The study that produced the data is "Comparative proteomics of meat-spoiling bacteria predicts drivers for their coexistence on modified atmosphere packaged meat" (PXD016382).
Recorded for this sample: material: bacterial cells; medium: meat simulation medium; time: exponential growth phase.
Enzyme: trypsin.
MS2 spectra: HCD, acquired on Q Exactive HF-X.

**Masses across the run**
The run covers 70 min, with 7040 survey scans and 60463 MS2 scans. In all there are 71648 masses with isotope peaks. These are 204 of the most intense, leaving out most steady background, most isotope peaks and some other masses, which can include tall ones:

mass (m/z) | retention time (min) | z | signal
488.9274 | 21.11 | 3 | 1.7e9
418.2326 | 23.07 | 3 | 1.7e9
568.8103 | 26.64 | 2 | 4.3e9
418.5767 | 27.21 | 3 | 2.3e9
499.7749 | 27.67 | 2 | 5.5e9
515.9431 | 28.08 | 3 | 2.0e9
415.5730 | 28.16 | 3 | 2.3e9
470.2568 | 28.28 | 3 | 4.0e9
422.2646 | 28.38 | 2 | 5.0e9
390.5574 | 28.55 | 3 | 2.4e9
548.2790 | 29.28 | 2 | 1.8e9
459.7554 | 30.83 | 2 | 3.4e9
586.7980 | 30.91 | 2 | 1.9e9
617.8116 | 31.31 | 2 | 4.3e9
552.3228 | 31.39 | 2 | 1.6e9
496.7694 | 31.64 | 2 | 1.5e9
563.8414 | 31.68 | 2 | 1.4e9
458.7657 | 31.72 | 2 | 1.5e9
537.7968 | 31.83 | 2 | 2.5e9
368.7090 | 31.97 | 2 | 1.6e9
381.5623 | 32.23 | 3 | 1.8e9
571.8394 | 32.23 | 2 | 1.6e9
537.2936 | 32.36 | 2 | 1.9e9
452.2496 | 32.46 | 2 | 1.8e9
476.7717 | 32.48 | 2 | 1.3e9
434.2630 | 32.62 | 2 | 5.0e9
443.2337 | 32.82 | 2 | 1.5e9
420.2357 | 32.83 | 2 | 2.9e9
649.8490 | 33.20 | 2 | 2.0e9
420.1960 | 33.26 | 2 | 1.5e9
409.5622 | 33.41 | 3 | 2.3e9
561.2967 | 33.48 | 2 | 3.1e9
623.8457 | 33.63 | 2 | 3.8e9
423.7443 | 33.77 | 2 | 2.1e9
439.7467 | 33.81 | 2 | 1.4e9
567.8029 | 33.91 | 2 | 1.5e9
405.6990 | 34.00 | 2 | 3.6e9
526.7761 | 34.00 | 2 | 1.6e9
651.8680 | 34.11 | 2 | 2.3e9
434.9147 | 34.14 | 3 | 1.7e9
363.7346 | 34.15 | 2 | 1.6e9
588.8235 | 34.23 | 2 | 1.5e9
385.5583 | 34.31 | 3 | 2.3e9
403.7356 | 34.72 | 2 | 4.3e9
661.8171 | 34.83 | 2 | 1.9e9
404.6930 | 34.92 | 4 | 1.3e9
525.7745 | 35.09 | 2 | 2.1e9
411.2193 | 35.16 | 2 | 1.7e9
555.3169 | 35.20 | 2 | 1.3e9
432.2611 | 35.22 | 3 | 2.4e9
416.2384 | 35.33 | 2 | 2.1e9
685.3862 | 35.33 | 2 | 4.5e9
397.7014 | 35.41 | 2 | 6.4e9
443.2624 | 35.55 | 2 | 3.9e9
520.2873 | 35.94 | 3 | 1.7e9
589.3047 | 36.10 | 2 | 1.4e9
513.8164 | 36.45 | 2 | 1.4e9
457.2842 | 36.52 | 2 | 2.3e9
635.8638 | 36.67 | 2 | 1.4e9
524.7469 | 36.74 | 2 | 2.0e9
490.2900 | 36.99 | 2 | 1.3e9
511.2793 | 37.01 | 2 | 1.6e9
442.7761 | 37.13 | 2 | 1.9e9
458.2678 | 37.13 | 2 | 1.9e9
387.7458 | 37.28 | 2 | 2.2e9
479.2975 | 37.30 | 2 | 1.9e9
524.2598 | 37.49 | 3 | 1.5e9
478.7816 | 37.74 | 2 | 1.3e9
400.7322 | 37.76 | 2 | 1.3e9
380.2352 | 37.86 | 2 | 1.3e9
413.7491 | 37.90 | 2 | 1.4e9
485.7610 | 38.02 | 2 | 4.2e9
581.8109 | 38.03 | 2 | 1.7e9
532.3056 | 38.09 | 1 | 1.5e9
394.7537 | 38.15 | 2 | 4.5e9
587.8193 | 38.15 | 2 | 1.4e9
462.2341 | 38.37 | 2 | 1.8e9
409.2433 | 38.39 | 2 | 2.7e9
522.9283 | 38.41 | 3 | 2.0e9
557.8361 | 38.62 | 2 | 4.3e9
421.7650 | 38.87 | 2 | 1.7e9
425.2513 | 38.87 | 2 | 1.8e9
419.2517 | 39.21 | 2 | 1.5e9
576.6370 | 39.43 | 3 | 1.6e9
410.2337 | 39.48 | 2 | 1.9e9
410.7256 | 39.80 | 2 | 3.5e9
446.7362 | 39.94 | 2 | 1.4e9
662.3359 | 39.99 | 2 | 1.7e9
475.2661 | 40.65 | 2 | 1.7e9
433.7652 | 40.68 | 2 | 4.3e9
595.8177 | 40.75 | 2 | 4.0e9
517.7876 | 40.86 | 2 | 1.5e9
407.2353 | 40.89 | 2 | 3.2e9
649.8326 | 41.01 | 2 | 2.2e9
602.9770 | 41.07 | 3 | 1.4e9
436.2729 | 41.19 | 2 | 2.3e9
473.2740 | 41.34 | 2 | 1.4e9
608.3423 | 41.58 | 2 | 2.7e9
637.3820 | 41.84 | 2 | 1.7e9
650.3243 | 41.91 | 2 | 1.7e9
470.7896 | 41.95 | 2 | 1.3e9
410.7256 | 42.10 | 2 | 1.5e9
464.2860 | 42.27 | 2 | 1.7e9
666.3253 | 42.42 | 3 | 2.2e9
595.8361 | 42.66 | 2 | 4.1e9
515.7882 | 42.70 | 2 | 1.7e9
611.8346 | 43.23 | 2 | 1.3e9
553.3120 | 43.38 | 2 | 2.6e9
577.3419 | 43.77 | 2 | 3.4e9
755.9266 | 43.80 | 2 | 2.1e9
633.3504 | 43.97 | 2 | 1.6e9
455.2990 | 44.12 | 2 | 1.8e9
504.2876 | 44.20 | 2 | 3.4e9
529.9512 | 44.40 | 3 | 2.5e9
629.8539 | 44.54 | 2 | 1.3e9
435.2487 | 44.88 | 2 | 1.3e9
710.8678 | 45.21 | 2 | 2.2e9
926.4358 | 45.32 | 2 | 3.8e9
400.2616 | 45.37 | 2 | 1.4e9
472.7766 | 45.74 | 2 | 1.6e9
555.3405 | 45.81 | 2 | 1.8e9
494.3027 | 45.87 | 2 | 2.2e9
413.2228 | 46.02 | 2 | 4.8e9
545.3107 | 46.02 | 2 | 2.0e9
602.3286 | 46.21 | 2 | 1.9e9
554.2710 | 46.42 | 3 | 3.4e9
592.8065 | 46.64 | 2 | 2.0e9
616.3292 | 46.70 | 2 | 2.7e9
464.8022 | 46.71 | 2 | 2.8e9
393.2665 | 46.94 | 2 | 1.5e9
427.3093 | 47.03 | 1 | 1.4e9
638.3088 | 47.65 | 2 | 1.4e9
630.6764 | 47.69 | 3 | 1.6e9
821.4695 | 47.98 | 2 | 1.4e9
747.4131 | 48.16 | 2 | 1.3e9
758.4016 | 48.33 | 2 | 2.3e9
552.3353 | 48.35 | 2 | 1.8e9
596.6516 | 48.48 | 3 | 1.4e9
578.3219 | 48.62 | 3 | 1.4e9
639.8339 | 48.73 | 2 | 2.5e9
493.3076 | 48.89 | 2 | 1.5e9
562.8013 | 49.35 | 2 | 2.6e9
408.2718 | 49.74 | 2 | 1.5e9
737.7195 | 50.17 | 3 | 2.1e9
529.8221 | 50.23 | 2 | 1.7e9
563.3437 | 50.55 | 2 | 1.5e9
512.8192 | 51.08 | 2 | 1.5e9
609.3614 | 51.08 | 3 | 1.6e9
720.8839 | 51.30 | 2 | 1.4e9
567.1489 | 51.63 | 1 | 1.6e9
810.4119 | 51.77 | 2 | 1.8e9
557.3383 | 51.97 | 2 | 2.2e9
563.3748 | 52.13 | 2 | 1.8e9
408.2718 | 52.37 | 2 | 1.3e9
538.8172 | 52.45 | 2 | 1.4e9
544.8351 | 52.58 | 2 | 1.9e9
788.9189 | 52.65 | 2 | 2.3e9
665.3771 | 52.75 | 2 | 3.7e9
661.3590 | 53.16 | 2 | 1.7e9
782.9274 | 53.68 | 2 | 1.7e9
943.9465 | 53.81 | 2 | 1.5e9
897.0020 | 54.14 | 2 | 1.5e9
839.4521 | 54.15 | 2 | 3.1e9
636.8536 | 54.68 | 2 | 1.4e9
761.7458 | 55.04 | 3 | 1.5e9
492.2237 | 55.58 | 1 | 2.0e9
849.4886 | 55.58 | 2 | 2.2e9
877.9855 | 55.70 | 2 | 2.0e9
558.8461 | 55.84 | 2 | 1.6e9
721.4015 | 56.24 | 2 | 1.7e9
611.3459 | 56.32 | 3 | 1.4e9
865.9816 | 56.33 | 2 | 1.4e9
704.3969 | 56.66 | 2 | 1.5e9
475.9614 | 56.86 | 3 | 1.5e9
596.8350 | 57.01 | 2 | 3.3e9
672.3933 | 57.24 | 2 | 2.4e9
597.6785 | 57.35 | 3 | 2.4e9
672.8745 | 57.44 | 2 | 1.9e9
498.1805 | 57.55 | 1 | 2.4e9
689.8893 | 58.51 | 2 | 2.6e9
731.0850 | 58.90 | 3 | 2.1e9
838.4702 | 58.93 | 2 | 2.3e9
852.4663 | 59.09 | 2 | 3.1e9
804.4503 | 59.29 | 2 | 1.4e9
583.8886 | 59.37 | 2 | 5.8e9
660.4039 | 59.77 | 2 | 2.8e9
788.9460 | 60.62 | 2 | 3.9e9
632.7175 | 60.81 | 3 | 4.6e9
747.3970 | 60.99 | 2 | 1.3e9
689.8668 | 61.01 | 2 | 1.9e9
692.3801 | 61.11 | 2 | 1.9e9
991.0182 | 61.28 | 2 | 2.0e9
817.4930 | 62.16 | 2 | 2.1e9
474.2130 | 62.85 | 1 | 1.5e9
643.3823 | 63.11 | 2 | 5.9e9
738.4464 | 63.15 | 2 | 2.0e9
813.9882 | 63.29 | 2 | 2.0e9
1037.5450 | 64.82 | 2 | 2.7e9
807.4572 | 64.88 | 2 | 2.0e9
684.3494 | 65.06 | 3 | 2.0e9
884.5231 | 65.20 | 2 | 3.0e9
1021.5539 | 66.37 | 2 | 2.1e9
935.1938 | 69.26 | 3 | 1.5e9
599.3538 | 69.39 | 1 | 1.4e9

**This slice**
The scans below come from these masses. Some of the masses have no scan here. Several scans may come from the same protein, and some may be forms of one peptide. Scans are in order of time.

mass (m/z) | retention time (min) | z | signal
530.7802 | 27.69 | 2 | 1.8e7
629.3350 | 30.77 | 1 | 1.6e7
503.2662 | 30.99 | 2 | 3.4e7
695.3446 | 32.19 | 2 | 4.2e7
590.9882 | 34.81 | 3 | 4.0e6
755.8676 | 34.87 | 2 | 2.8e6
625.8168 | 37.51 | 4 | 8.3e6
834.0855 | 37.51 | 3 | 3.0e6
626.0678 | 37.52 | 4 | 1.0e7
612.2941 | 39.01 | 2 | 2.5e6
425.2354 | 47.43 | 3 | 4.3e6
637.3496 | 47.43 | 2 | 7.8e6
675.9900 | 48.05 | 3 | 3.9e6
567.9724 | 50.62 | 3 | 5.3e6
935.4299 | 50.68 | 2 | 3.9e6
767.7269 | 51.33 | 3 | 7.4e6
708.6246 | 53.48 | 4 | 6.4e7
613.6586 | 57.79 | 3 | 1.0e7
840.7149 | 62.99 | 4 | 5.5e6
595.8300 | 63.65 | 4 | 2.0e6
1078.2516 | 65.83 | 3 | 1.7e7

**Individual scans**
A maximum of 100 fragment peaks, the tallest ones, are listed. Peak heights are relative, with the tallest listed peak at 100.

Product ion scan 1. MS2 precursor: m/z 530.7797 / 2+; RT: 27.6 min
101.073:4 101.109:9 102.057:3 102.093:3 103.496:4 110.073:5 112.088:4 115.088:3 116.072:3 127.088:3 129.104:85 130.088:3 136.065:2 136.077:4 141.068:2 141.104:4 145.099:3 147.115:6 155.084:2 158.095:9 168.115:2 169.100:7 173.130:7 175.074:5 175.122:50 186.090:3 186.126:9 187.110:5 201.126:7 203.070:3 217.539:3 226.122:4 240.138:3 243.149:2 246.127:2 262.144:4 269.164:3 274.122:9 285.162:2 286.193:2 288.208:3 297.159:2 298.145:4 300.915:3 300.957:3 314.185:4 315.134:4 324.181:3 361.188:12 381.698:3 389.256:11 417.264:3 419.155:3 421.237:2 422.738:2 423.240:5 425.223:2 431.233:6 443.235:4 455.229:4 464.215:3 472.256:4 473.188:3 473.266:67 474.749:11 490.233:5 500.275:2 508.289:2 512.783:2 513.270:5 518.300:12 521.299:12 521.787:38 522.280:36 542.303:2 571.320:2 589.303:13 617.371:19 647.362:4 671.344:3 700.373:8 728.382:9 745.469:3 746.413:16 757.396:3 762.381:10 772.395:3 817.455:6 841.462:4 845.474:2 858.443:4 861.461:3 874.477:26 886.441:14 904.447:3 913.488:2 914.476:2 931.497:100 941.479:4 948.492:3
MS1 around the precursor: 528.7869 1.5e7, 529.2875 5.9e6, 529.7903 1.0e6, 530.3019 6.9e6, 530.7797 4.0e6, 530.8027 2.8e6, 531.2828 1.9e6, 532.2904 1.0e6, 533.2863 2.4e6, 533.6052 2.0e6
Assigned peaks: immonium E (102.06), immonium R-NH3 (112.09), y1-NH3 (158.10), a2 (175.07), y1 (175.12), b2 (203.07), b3-H2O (298.15), y3 (361.19), y7-NH3²⁺ (421.24), b4-NH3 (455.23), b4 (472.26), y8²⁺ (473.27), y4 (490.23), y5 (589.30), b6 (700.37), y6-NH3 (728.38), b7 (757.40), y7-NH3 (841.46), a8 (858.44), b8 (886.44)
Call: DSLRVEGER
Confidence: 0.99
Lower-ranked matches: n/a
Source protein: Chromosome partition protein Smc (smc, A0A1D2JXC4)

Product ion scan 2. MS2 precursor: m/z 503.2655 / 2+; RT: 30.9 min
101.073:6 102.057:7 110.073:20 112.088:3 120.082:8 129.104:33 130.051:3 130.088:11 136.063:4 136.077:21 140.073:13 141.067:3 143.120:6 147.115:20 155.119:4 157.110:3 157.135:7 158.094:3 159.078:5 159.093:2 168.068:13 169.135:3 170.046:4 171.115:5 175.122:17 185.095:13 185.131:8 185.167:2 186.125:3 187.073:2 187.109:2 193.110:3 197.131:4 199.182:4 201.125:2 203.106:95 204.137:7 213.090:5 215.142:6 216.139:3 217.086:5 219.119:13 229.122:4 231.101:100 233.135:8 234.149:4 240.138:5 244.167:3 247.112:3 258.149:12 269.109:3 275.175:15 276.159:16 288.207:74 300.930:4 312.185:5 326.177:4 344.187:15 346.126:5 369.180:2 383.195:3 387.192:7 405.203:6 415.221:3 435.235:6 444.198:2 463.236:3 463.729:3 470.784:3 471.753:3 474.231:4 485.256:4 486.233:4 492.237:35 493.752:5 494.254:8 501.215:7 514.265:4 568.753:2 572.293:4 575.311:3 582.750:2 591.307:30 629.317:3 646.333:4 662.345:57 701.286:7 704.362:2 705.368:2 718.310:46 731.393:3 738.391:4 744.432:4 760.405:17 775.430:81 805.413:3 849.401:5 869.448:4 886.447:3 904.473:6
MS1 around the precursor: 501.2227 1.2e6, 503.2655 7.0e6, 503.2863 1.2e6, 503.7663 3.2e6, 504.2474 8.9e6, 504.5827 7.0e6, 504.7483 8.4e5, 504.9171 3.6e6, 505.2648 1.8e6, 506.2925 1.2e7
Assigned peaks: immonium E (102.06), y1-H2O (129.10), y1-NH3 (130.09), AV-CO internal (143.12), y1 (147.12), LA-CO internal (157.14), AV internal (171.12), LA internal (185.13), VS internal (187.11), a2 (203.11), b2-H2O (213.09), SE internal (217.09), b2 (231.10), y2-H2O (258.15), y2 (276.16), b3-H2O (326.18), b3 (344.19), y3-H2O (387.19), y3 (405.20), b4 (415.22), y4-H2O (474.23), y4 (492.24), y5 (591.31), y6 (662.35), y7 (775.43), y8 (904.47)
Call: TELAVSEEK
Confidence: 0.99
Lower-ranked matches: n/a
Source protein: Chromosome partition protein Smc (smc, A0A1D2JXC4)

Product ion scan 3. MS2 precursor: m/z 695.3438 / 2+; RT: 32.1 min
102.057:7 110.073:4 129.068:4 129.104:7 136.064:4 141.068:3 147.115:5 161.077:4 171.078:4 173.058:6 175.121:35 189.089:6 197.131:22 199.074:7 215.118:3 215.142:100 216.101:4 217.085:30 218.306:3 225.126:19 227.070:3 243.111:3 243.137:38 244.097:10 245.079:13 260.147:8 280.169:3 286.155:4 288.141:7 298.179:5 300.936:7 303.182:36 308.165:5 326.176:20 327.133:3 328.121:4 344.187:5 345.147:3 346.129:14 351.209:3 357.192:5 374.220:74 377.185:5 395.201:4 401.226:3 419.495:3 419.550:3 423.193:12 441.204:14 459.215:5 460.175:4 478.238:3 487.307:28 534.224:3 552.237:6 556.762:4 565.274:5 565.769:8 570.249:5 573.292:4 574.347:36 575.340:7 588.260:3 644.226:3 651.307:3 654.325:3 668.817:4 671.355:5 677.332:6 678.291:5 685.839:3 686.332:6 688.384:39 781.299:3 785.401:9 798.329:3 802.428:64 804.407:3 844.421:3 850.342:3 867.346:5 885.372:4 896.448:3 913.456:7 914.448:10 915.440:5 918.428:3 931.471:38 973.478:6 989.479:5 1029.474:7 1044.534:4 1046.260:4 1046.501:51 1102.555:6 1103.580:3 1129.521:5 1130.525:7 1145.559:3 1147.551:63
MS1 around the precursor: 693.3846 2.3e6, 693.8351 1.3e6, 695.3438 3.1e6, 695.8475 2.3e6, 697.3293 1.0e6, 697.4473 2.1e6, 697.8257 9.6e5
Assigned peaks: a1 (102.06), y1 (175.12), TD-CO internal (189.09), TD-H2O internal (199.07), a2 (215.14), EN-CO internal (216.10), TD internal (217.09), b2-H2O (225.13), DE-H2O internal (227.07), b2 (243.14), EN internal (244.10), DE internal (245.08), y2-NH3 (286.16), y2 (303.18), b3-H2O (326.18), TDE-H2O internal (328.12), b3 (344.19), TDE internal (346.13), y3-NH3 (357.19), y3 (374.22), b4-H2O (441.20), b4 (459.22), TDEN internal (460.18), y4 (487.31), y10-H2O²⁺ (565.27), y10-NH3²⁺ (565.77), b5-H2O (570.25), b5 (588.26), y6-NH3 (671.36), p-H2O²⁺ (686.33), y6 (688.38), y7-NH3 (785.40), y7 (802.43), b8-H2O (885.37), y8-H2O (913.46), y8-NH3 (914.45), y8 (931.47), y9-NH3 (1029.47), y9 (1046.50), y10-NH3 (1130.53), y10 (1147.55)
Call: ELTDENNSLAQR
Confidence: 0.99
Lower-ranked matches: n/a
Source protein: Chromosome partition protein Smc (smc, A0A1D2JXC4)

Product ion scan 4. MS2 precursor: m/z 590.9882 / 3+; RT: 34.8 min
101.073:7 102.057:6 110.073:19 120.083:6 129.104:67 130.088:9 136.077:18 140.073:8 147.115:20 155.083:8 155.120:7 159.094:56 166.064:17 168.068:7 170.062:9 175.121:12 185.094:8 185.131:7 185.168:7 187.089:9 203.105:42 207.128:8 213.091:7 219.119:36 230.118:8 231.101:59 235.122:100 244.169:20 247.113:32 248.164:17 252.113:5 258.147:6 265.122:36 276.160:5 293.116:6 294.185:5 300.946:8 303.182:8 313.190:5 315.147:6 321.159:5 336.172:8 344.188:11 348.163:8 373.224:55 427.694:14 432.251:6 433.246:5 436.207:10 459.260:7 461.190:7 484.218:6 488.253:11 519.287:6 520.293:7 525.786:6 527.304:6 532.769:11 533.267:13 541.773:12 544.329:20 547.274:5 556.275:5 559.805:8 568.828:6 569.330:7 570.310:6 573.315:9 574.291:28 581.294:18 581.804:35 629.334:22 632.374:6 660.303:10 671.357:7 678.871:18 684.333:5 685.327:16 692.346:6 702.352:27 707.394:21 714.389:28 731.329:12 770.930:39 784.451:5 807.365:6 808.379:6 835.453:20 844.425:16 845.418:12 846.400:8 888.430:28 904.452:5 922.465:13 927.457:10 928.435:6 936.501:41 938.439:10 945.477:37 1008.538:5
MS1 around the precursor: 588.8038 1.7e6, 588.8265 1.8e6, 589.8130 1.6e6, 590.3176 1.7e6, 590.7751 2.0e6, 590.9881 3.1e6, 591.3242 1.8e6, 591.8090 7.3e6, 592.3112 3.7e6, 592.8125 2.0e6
Relative to scan 2, the neutral mass is about 765.43 Da heavier. Shared peaks include that scan's b2, b3 and y1.
Assigned peaks: immonium E (102.06), immonium H (110.07), y1-H2O (129.10), y1-NH3 (130.09), y1 (147.12), a2 (203.11), b2-H2O (213.09), b2 (231.10), y2 (248.16), AVS internal (258.15), b3 (344.19), y4 (433.25), y5 (570.31), y11²⁺ (629.33), y6 (671.36), y12²⁺ (678.87), y13²⁺ (714.39), y14²⁺ (770.93), y15²⁺ (835.45)
Call: TELAVSEEKLTHANTK
Confidence: 0.99
Lower-ranked matches: n/a
Source protein: Chromosome partition protein Smc (smc, A0A1D2JXC4)
Likely co-fragmented peptide: M[Oxidation]VTQYGIAGAR/2 at m/z 591.81, with y1 (175.12), b2 (247.11), y3 (303.18), b3 (348.16), y6 (544.33), y7 (707.39), y9 (936.50)

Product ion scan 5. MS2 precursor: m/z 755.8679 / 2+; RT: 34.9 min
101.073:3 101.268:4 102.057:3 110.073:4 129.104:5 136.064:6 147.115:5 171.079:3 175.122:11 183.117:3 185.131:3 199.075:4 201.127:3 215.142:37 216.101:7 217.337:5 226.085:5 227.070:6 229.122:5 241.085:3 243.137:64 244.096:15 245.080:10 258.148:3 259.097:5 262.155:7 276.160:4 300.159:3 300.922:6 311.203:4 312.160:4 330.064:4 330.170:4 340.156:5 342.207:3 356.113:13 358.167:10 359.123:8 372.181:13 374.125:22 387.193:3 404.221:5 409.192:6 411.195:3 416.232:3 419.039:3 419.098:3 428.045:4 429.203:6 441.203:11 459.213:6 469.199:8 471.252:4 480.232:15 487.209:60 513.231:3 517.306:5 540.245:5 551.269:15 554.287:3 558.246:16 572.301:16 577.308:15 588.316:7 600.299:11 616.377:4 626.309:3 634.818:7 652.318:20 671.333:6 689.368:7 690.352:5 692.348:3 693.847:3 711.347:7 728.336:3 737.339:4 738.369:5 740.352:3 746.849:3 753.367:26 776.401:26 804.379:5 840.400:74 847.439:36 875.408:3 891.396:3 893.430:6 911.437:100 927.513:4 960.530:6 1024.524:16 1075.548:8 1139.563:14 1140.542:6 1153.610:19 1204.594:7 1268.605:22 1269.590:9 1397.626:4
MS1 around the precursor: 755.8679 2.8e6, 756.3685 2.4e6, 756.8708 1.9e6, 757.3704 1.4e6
Assigned peaks: immonium E (102.06), y1 (175.12), IA internal (185.13), DI-CO internal (201.13), a2 (215.14), ED-H2O internal (227.07), DI internal (229.12), EE-H2O internal (241.09), b2 (243.14), ED internal (245.08), EE internal (259.10), y2 (262.16), DIA internal (300.16), EDI-H2O internal (340.16), EED-H2O internal (356.11), EDI internal (358.17), b3 (372.18), EED internal (374.13), DIAS internal (387.19), y3 (409.19), y4-CH4SO (416.23), EDIA internal (429.20), a4 (459.21), b4-H2O (469.20), y4 (480.23), b4 (487.21), y5 (551.27), a5 (572.30), y6-CH4SO (588.32), b5 (600.30), y6 (652.32), b6 (671.33), y7-CH4SO (689.37), b7-H2O (740.35), y7 (753.37), y8-CH4SO (776.40), y8 (840.40), y9-CH4SO (847.44), y9-H2O (893.43), y9 (911.44), y10-CH4SO (960.53), y10 (1024.52), y11-CH4SO (1075.55), y11 (1139.56), y12-CH4SO (1204.59), y12 (1268.61)
Call: IEEDIASTTAAM[Oxidation]SR
Confidence: 0.99
Lower-ranked matches: n/a
Source protein: Chromosome partition protein Smc (smc, A0A1D2JXC4)

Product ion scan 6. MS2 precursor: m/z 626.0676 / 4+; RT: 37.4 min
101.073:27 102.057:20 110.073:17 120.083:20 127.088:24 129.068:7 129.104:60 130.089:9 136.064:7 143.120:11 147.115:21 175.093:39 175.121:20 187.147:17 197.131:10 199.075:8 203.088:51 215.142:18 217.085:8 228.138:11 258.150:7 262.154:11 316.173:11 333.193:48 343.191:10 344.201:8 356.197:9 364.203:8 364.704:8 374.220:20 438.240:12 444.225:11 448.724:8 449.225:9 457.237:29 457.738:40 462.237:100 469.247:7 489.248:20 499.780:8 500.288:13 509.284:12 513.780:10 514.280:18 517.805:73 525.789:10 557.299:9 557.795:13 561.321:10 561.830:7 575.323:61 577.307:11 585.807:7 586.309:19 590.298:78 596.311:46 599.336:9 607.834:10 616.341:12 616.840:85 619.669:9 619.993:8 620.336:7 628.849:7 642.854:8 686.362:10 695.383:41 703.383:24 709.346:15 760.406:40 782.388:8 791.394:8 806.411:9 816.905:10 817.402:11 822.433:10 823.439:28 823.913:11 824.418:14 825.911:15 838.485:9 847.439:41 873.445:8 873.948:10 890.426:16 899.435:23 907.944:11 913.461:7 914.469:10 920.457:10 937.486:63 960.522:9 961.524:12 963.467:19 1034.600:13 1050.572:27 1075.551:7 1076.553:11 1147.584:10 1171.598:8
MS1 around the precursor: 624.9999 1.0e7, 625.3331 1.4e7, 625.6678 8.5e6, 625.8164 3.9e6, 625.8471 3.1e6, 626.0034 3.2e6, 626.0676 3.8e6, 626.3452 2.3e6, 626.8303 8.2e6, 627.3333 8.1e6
Assigned peaks: immonium Q (101.07), immonium E (102.06), immonium H (110.07), immonium F (120.08), y1 (175.12), a2 (187.15), b2-H2O (197.13), b2 (215.14), y2 (262.15), y3 (333.19), y6-H2O²⁺ (343.19), b3-H2O (344.20), y4-H2O (444.23), y4 (462.24), y5 (575.32), y6-NH3 (686.36), y6 (703.38), b14-H2O²⁺ (782.39), b14²⁺ (791.39), b15-H2O²⁺ (825.91), b16-H2O²⁺ (890.43), b16²⁺ (899.44), b17²⁺ (963.47)
Call: LTFIHTQQTEHASSSEQLEASR selected as M+1
Confidence: 0.90
Lower-ranked matches: n/a
Source protein: Chromosome partition protein Smc (smc, A0A1D2JXC4)

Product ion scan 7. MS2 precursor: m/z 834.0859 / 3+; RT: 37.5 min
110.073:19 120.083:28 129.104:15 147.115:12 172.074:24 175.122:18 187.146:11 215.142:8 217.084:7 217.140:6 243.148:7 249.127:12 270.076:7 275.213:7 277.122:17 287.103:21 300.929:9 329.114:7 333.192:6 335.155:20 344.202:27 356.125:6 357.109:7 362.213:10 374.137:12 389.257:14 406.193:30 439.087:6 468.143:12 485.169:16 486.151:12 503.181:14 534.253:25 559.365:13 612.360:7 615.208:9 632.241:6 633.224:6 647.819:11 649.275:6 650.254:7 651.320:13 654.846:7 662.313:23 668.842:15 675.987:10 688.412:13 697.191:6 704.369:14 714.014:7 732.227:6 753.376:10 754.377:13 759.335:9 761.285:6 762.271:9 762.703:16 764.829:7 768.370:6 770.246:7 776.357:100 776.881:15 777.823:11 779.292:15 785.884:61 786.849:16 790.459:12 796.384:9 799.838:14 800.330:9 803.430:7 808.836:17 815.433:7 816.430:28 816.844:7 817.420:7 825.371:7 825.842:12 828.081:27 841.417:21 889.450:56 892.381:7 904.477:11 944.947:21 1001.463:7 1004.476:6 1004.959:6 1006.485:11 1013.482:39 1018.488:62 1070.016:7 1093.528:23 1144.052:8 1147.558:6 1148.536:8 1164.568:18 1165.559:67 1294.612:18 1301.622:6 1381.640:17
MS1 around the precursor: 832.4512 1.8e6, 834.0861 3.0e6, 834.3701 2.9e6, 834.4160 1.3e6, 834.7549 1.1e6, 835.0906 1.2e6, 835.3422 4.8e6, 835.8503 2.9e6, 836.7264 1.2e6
Assigned peaks: immonium H (110.07), immonium F (120.08), y1 (175.12), a2 (187.15), b2 (215.14), y3 (333.19), b3-H2O (344.20), b3 (362.21), b5 (612.36), y12²⁺ (651.32), b11²⁺ (668.84), b12²⁺ (704.37), y20³⁺ (762.70), y21³⁺ (796.38), p-H2O³⁺ (828.08), y17²⁺ (944.95), y18-H2O²⁺ (1004.48), y18-NH3²⁺ (1004.96), y9 (1006.49), y18²⁺ (1013.48), y19²⁺ (1070.02), y10 (1093.53), y11 (1164.57), y12 (1301.62)
Call: LTFIHTQQTEHASSSEQLEASR
Confidence: 0.90
Lower-ranked matches: n/a
Source protein: Chromosome partition protein Smc (smc, A0A1D2JXC4)
Likely co-fragmented peptide: NGDSEFEINQQAC[Carbamidomethyl]R/2 at m/z 834.37, with b2 (172.07), b3 (287.10), y2 (335.16), b4 (374.14), y3 (406.19), b5 (503.18), y4 (534.25), b6 (650.25), y5 (662.31), y6 (776.36), b7 (779.29), b8 (892.38), y8 (1018.49), y9 (1165.56), y11 (1381.64)

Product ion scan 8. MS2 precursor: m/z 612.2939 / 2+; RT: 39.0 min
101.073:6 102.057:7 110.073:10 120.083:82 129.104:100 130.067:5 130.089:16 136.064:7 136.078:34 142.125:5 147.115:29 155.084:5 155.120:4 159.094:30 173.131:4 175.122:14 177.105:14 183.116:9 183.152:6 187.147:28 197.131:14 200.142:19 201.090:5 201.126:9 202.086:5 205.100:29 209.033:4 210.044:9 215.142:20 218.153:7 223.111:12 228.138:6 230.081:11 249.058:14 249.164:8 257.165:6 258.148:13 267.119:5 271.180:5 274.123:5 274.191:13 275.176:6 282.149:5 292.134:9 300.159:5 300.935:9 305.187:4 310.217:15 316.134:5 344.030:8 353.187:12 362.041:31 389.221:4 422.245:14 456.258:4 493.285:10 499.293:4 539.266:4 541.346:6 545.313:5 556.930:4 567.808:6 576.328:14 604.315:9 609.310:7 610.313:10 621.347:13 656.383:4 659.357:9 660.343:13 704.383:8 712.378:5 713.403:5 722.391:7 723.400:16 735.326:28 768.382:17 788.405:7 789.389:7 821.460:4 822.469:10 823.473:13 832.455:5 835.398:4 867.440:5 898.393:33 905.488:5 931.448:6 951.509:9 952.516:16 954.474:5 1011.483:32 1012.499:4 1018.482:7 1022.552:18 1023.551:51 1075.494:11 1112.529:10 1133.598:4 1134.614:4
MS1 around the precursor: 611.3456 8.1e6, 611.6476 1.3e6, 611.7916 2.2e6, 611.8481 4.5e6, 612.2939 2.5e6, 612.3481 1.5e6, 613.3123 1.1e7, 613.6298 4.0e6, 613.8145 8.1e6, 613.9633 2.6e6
Assigned peaks: immonium Q (101.07), immonium F (120.08), y1-H2O (129.10), y1-NH3 (130.09), immonium Y (136.08), y1 (147.12), a2 (177.11), b2 (205.10), y2-H2O (257.17), y2-NH3 (258.15), b3-H2O (274.12), y2 (275.18), b3 (292.13), y3 (422.25), y4 (493.29), y5-NH3 (604.32), y5 (621.35), y6-CH4SO (704.38), y6 (768.38), y7 (931.45), y8 (1018.48)
Call: FGSYM[Oxidation]QAFQK selected as M+1
Confidence: 0.99
Lower-ranked matches: n/a
Source protein: Chromosome partition protein Smc (smc, A0A1D2JXC4)

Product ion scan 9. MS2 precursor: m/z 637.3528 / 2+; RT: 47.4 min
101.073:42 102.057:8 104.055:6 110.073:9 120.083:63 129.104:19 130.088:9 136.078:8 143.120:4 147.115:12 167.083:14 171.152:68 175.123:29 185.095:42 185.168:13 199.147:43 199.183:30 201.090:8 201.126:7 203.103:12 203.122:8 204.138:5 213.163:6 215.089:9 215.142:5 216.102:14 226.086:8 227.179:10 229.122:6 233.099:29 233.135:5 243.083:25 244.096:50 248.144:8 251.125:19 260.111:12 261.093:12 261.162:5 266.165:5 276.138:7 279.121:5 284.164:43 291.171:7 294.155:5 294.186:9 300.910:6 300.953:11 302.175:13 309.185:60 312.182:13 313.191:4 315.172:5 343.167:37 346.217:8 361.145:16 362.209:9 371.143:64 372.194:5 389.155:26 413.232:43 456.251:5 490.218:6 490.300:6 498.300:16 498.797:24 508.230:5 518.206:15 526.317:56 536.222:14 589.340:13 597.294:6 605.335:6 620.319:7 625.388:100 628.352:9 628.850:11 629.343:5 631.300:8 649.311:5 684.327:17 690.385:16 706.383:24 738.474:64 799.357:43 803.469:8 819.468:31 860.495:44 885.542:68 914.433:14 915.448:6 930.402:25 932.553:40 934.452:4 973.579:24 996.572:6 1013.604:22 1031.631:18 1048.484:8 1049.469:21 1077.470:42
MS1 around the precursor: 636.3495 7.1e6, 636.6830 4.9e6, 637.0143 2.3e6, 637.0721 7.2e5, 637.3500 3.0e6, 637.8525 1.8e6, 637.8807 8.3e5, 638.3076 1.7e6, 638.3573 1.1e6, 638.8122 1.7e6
Assigned peaks: immonium Q (101.07), a1 (102.06), immonium M (104.06), immonium H (110.07), immonium F (120.08), y1 (175.12), a2 (233.10), b2-H2O (243.08), b2 (261.09), y2 (312.18), b3-H2O (371.14), b3 (389.16), y3 (413.23), y8-H2O²⁺ (498.30), y8-NH3²⁺ (498.80), a4 (508.23), y4 (526.32), b4 (536.22), y5 (625.39), b5-H2O (631.30), b5 (649.31), y6 (738.47), y7 (885.54), y8-NH3 (996.57), y8 (1013.60)
Call: EMQFIVITHR
Confidence: 0.90
Lower-ranked matches: n/a
Source protein: Chromosome partition protein Smc (smc, A0A1D2JXC4)
Likely co-fragmented peptide: VVFMDSSTDFK/2 at m/z 638.31, with y1 (147.12), b2 (199.15), y2 (294.19), b3 (346.22), y5 (597.29), y6 (684.33), y7 (799.36), y8 (930.40), y9 (1077.47)

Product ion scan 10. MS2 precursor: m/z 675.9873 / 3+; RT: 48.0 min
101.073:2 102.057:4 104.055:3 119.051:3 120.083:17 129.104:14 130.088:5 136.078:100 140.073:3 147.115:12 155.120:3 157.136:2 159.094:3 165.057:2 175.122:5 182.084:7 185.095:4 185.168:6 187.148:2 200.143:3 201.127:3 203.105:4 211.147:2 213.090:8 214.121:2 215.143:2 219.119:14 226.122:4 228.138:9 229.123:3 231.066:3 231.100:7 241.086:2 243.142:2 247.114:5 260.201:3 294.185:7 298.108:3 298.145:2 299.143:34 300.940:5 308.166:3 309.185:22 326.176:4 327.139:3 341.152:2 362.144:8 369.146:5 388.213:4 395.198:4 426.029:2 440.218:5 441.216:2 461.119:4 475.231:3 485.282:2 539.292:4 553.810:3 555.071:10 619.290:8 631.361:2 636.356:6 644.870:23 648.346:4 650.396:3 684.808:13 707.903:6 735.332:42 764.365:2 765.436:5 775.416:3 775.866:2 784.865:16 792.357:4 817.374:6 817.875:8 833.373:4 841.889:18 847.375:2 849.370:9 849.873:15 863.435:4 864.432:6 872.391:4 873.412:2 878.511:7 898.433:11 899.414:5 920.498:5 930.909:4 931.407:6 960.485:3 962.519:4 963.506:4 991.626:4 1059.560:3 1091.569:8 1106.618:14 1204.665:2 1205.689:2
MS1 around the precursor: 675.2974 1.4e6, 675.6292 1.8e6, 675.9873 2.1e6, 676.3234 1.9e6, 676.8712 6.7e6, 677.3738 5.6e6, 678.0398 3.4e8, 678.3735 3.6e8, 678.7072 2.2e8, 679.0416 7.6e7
Assigned peaks: a1 (102.06), immonium M (104.06), y1 (175.12), a2 (203.11), b2-H2O (213.09), b2 (231.10), b3-H2O (326.18), y6²⁺ (388.21), b4-H2O (440.22), b5-H2O (539.29), y10²⁺ (619.29), y11²⁺ (684.81), y12²⁺ (735.33), y6 (775.42), y13-H2O²⁺ (775.87), y13²⁺ (784.87), y14-NH3²⁺ (833.37), y14²⁺ (841.89), y7-NH3 (873.41), y15²⁺ (898.43)
Call: ETLNVTMSEMDEEVSRR
Confidence: 0.99
Lower-ranked matches: n/a
Source protein: Chromosome partition protein Smc (smc, A0A1D2JXC4)

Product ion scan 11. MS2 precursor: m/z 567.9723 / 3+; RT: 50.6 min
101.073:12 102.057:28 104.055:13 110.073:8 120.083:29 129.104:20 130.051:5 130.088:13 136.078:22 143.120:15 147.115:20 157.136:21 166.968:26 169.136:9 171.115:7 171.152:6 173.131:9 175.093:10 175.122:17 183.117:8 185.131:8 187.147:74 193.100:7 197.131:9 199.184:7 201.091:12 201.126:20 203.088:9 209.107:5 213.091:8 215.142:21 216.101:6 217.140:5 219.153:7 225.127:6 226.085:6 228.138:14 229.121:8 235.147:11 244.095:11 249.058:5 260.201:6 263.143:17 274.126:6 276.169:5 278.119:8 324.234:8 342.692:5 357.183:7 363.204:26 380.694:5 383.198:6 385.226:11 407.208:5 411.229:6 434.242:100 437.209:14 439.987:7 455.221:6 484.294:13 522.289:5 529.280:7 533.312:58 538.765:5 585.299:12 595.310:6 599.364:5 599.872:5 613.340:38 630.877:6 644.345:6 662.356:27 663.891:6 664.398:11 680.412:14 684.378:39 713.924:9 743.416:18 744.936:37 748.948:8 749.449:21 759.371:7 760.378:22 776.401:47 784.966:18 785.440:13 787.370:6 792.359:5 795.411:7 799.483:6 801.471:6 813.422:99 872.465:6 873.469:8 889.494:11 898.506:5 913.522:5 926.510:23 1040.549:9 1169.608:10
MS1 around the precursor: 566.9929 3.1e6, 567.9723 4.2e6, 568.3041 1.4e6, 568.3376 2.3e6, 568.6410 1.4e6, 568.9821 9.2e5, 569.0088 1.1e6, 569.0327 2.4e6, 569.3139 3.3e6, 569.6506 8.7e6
Assigned peaks: immonium E (102.06), y1 (175.12), y2 (276.17), b6²⁺ (342.69), ELN internal (357.18), y3 (363.20), b3 (385.23), y4 (434.24), b4 (484.29), y5 (533.31), b10²⁺ (585.30), b5 (613.34), y6-H2O (644.35), y6 (662.36), b6 (684.38), y7-NH3 (759.37), y7 (776.40), b7-H2O (795.41), b7 (813.42), y8-NH3 (872.47), y8 (889.49), a8 (898.51), b8 (926.51), b9 (1040.55)
Call: RIDVEAELNEVASTR
Confidence: 0.99
Lower-ranked matches: n/a
Source protein: Chromosome partition protein Smc (smc, A0A1D2JXC4)

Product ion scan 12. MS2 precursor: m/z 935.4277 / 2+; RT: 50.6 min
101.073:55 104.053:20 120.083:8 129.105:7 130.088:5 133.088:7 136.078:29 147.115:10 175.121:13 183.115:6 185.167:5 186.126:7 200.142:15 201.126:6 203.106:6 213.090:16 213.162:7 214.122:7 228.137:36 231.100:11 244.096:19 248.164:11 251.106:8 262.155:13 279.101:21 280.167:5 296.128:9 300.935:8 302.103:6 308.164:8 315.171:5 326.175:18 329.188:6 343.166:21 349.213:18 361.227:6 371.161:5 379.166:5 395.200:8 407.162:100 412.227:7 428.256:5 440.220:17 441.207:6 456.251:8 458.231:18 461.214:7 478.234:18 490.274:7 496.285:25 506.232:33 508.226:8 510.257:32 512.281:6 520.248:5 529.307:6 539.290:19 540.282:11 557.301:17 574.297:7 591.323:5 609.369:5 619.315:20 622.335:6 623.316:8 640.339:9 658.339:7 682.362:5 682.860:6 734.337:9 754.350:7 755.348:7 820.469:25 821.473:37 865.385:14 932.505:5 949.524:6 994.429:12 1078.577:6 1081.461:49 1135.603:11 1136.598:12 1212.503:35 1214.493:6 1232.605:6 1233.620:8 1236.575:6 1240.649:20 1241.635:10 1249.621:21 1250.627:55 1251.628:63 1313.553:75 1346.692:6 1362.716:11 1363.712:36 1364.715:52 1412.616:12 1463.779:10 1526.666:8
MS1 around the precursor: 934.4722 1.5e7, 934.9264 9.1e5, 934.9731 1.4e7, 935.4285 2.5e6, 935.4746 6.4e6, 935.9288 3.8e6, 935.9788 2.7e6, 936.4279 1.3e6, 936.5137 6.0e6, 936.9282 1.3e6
Against scan 10, the neutral mass is about 156.10 Da lighter. The peaks in common include that scan's b2 and y1. Moved by the same mass: that scan's y6 to 619.32 (y5 here).
Assigned peaks: immonium M (104.05), y1 (175.12), a2 (203.11), b2-H2O (213.09), b2 (231.10), y2 (262.16), NVT internal (315.17), b3-H2O (326.18), TLN internal (329.19), y3 (361.23), TLNV internal (428.26), b4-H2O (440.22), b4-NH3 (441.21), b4 (458.23), y4 (490.27), a5 (529.31), b5-H2O (539.29), b5 (557.30), y5 (619.32), b6-H2O (640.34), y6 (734.34), y7 (865.39), y8 (994.43), y9 (1081.46), y10 (1212.50), y11 (1313.55), y12 (1412.62), y13 (1526.67)
Call: ETLNVTMSEMDEEVSR
Confidence: 0.99
Lower-ranked matches: n/a
Source protein: Chromosome partition protein Smc (smc, A0A1D2JXC4)

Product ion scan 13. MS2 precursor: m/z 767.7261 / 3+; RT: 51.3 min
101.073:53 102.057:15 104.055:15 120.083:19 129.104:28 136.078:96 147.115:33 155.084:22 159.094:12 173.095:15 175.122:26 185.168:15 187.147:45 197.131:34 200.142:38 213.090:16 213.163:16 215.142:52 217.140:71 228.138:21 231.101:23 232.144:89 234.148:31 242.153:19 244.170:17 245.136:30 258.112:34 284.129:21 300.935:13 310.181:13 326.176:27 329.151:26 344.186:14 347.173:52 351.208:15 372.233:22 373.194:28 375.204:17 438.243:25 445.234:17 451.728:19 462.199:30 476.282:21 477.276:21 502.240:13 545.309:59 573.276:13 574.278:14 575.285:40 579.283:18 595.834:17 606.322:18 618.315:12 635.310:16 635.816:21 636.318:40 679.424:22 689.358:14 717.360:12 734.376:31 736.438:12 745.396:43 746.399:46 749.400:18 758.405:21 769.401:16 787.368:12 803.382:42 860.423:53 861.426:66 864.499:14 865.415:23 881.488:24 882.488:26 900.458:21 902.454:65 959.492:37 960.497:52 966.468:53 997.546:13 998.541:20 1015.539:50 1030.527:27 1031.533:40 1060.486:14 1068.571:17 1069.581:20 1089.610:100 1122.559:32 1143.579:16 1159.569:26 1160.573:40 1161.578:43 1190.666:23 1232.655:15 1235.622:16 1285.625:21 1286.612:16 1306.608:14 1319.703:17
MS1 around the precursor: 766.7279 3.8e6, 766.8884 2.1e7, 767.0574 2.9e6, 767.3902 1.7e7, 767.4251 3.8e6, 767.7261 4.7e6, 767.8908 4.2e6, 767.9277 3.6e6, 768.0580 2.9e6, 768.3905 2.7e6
Assigned peaks: immonium Q (101.07), immonium E (102.06), immonium M (104.06), y1-H2O (129.10), immonium Y (136.08), y1 (147.12), y2 (234.15), y4-H2O (372.23), b9²⁺ (451.73), y5 (477.28), y6 (606.32), b12²⁺ (618.32), y7 (734.38), y14²⁺ (749.40), b8 (803.38), y8 (865.42), b9 (902.45), y9 (966.47), b10 (1015.54), y11 (1122.56), b11-NH3 (1161.58), b12 (1235.62), y12 (1285.63)
Call: KGTMEAANVLYGVTMQESGVSK selected as M+1
Confidence: 0.99
Lower-ranked matches: n/a
Source protein: Chromosome partition protein Smc (smc, A0A1D2JXC4)

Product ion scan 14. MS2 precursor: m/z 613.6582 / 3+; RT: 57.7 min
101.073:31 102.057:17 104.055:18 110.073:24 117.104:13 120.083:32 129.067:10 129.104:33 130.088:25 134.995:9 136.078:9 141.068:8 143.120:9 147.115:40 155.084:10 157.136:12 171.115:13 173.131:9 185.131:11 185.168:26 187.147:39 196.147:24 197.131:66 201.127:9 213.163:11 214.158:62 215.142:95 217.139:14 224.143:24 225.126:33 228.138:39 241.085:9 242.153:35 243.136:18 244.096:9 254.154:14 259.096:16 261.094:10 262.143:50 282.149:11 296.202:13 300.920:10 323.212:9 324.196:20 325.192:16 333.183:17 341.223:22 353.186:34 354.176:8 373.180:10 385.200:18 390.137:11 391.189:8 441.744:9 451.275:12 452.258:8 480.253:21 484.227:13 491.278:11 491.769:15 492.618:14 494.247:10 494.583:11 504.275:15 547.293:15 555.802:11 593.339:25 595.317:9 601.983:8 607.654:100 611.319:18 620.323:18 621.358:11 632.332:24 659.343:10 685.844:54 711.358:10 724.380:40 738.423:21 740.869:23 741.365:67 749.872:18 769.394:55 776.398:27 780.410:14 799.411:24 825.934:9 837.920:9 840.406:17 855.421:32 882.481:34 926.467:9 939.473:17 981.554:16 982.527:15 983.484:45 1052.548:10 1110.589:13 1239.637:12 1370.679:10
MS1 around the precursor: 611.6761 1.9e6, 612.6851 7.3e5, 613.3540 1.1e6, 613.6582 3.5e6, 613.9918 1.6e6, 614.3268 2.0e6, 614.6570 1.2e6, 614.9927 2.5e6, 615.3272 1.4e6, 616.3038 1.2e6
Assigned peaks: a1 (101.07), immonium E (102.06), immonium M (104.06), immonium H (110.07), y1-H2O (129.10), y1-NH3 (130.09), y1 (147.12), LV-CO internal (185.17), LV internal (213.16), a2 (214.16), LE-CO internal (215.14), b2-H2O (224.14), b2-NH3 (225.13), VQ internal (228.14), EE-H2O internal (241.09), b2 (242.15), LE internal (243.14), EE internal (259.10), ME internal (261.09), y2 (262.14), b3-H2O (323.21), b3-NH3 (324.20), b3 (341.22), y3-H2O (373.18), y6²⁺ (385.20), MEE internal (390.14), y3 (391.19), y7²⁺ (441.74), b4-H2O (451.28), b4-NH3 (452.26), y8²⁺ (491.28), y4 (504.28), y9-NH3²⁺ (547.29), y9²⁺ (555.80), b10-H2O²⁺ (595.32), p-H2O³⁺ (607.65), y10-H2O²⁺ (611.32), y10²⁺ (620.32), y5 (632.33), b11-H2O²⁺ (659.34), y11²⁺ (685.84), b6-H2O (711.36), y12-H2O²⁺ (740.87), y12-NH3²⁺ (741.37), y12²⁺ (749.87), y6 (769.39), b13-H2O²⁺ (780.41), y13²⁺ (799.41), b14-H2O²⁺ (837.92), b7-H2O (840.41), y7 (882.48), b8-H2O (939.47), y8 (981.55), b9-H2O (1052.55), y9 (1110.59), y10 (1239.64), y11 (1370.68)
Call: QLVQMEEVIHQLEDK
Confidence: 0.99
Lower-ranked matches: n/a
Source protein: Chromosome partition protein Smc (smc, A0A1D2JXC4)

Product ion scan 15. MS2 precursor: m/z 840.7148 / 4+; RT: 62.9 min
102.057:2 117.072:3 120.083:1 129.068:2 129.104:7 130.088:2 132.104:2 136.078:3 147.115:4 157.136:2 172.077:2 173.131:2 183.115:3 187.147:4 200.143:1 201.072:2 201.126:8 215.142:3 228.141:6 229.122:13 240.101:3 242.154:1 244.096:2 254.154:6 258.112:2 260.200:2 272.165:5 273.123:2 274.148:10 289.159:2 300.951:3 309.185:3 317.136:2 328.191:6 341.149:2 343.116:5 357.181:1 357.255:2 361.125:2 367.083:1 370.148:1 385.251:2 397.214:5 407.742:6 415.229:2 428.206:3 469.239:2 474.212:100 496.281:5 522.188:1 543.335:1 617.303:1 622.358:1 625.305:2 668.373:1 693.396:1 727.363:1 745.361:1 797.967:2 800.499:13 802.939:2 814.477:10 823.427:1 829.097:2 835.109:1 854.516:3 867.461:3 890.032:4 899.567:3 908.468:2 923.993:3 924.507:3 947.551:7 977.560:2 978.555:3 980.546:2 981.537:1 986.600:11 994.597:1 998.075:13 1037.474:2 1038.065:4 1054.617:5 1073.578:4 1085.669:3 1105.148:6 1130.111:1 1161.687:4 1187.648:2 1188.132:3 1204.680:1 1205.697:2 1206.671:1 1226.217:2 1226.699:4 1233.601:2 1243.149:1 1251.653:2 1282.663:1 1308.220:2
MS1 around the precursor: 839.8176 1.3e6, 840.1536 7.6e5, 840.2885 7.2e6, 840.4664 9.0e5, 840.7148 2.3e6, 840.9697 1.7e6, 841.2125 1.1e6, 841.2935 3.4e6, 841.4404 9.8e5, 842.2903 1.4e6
Assigned peaks: immonium E (102.06), y1-H2O (129.10), y1-NH3 (130.09), immonium Y (136.08), y1 (147.12), a2 (173.13), b2-H2O (183.12), b2 (201.13), b3-H2O (254.15), b3 (272.17), a4 (357.26), MDN internal (361.13), b4 (385.25), y7²⁺ (407.74), PIEE internal (469.24), DNYE internal (522.19), PIEEAK internal (668.37), b7 (745.36), y14²⁺ (797.97), y7 (814.48), y15²⁺ (854.52), y16²⁺ (890.03), y17²⁺ (947.55), y18²⁺ (998.08), b9 (1037.47), y19²⁺ (1054.62), y20²⁺ (1105.15), y21²⁺ (1161.69), y22²⁺ (1226.22), b11-H2O (1233.60)
Call: LSALMDNYELTLTDALERPALTLPIEEAKK selected as M+1
Confidence: 0.90
Lower-ranked matches: n/a
Source protein: Chromosome partition protein Smc (smc, A0A1D2JXC4)

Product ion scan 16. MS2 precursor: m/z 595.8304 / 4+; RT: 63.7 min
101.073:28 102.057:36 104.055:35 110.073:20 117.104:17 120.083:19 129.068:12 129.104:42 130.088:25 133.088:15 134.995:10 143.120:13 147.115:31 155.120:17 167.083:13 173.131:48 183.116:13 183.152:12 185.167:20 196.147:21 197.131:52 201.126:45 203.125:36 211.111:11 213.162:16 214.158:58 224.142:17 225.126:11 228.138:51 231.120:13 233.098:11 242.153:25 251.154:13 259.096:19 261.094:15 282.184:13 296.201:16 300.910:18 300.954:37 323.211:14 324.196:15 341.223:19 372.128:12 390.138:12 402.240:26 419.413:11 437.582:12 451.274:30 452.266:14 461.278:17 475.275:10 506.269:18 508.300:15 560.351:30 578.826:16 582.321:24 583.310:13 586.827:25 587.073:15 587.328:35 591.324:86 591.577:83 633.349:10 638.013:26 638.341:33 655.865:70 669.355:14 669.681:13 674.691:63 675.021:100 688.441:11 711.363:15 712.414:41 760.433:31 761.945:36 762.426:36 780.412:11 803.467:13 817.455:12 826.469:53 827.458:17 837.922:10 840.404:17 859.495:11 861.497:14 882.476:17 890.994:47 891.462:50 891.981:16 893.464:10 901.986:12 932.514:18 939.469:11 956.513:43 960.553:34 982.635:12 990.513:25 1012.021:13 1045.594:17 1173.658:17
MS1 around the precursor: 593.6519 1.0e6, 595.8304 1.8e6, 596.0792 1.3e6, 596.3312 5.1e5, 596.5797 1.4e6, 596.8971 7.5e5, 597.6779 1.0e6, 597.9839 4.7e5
Against scan 14, the neutral mass is about 541.34 Da heavier. The peaks in common include scan 14's b2, b3 and y1. Moved by the same mass, divided by the ion's charge: that scan's y2 to 803.47 (y7 here), y3 to 932.51 (y8 here), y4 to 1045.59 (y9 here), y5 to 1173.66 (y10 here), y6²⁺ to 655.87 (y11²⁺ here).
Assigned peaks: a1 (101.07), immonium E (102.06), immonium M (104.06), immonium H (110.07), y1-H2O (129.10), y1-NH3 (130.09), y1 (147.12), a2 (214.16), b2-H2O (224.14), b2-NH3 (225.13), b2 (242.15), b3-H2O (323.21), b3-NH3 (324.20), b3 (341.22), MEE-H2O internal (372.13), MEE internal (390.14), y7²⁺ (402.24), y11³⁺ (437.58), b4-H2O (451.27), y4 (461.28), y12³⁺ (475.28), y13³⁺ (508.30), y5 (560.35), y10-NH3²⁺ (578.83), b5-H2O (582.32), b5-NH3 (583.31), y10²⁺ (587.33), p-H2O⁴⁺ (591.32), p-NH3⁴⁺ (591.58), y16³⁺ (638.01), y11²⁺ (655.87), y6 (688.44), b6-H2O (711.36), y12²⁺ (712.41), y13²⁺ (761.95), b13-H2O²⁺ (780.41), y7 (803.47), y14-H2O²⁺ (817.46), y14²⁺ (826.47), b14-H2O²⁺ (837.92), b7-H2O (840.40), y15-NH3²⁺ (882.48), y15²⁺ (890.99), b15-H2O²⁺ (901.99), y8 (932.51), b8-H2O (939.47), y16²⁺ (956.51), y17-NH3²⁺ (1012.02), y9 (1045.59), y10 (1173.66)
Call: QLVQMEEVIHQLEDKVNSLK
Confidence: 0.99
Lower-ranked matches: n/a
Source protein: Chromosome partition protein Smc (smc, A0A1D2JXC4)

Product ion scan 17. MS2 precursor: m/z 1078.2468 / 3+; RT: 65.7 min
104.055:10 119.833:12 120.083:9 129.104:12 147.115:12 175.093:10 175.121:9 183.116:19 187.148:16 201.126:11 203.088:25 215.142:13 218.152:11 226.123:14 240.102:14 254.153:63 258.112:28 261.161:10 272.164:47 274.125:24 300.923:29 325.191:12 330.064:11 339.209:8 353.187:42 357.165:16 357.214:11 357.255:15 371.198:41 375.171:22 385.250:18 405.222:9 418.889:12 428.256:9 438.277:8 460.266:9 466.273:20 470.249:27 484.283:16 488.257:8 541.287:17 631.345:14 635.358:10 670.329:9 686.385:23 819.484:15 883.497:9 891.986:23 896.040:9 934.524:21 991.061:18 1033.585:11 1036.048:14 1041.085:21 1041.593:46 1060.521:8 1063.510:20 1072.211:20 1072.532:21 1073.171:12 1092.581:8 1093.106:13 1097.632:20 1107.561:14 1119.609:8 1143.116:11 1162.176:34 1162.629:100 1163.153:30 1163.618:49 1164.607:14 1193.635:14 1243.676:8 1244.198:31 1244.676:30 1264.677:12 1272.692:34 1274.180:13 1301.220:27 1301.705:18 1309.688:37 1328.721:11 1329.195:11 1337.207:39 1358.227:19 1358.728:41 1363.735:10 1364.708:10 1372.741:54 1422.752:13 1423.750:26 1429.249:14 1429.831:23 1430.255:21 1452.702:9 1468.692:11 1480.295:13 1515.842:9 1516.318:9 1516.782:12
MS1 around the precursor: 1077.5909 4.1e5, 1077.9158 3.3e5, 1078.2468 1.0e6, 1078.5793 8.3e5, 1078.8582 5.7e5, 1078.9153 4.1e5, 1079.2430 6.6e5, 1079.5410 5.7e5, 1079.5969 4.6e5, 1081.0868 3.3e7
Assigned peaks: immonium M (104.06), y1-H2O (129.10), y1 (147.12), b2-H2O (183.12), b2 (201.13), y2 (218.15), b3-H2O (254.15), b3 (272.16), a4 (357.26), b4 (385.25), y6 (686.39), y16²⁺ (883.50), y19²⁺ (1041.09), y19²⁺ isotope (1041.59), y20²⁺ (1097.63), y22²⁺ (1243.68), b23-NH3²⁺ (1264.68), y24²⁺ (1358.23), y24²⁺ isotope (1358.73), b12 (1364.71), y25²⁺ (1423.75), y26²⁺ (1480.30)
Call: LSALMDNYELTLTDALERPALTLPIEEAK selected as M+2
Confidence: 0.75
Lower-ranked matches: LSALMDN[Deamidated]YELTLTDALERPALTLPIEEAK selected as M+1 [0.10]
Source protein: Chromosome partition protein Smc (smc, A0A1D2JXC4)

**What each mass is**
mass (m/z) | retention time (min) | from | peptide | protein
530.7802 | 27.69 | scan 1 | DSLRVEGER | smc
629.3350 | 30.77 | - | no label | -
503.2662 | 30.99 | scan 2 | TELAVSEEK | smc
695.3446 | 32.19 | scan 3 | ELTDENNSLAQR | smc
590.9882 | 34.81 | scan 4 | TELAVSEEKLTHANTK | smc
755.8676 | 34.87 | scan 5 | IEEDIASTTAAM[Oxidation]SR | smc
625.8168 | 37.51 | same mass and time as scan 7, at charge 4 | LTFIHTQQTEHASSSEQLEASR | smc
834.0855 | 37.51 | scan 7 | LTFIHTQQTEHASSSEQLEASR | smc
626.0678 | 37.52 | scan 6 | LTFIHTQQTEHASSSEQLEASR selected as M+1 | smc
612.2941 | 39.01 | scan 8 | FGSYM[Oxidation]QAFQK selected as M+1 | smc
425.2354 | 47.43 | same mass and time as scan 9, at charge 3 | EMQFIVITHR | smc
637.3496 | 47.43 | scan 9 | EMQFIVITHR | smc
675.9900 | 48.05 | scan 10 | ETLNVTMSEMDEEVSRR | smc
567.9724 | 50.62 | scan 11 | RIDVEAELNEVASTR | smc
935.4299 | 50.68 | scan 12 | ETLNVTMSEMDEEVSR | smc
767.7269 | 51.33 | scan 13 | KGTMEAANVLYGVTMQESGVSK selected as M+1 | smc
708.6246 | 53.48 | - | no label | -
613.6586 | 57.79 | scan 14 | QLVQMEEVIHQLEDK | smc
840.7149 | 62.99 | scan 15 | LSALMDNYELTLTDALERPALTLPIEEAKK selected as M+1 | smc
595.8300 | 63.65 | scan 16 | QLVQMEEVIHQLEDKVNSLK | smc
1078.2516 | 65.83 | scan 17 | LSALMDNYELTLTDALERPALTLPIEEAK selected as M+2 (uncertain) | smc

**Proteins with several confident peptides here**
- Scans 1, 2, 3, 4, 5, 6, 7, 8, 9, 10, 11, 12, 13, 14, 15, 16 and 17: 16 peptides of Chromosome partition protein Smc (smc, A0A1D2JXC4). These scans cover residues 685-704, 715-723, 731-744, 758-769, 817-832, 854-875, 896-910, 942-971, 1016-1032 and 1131-1172 of its 1187 residues.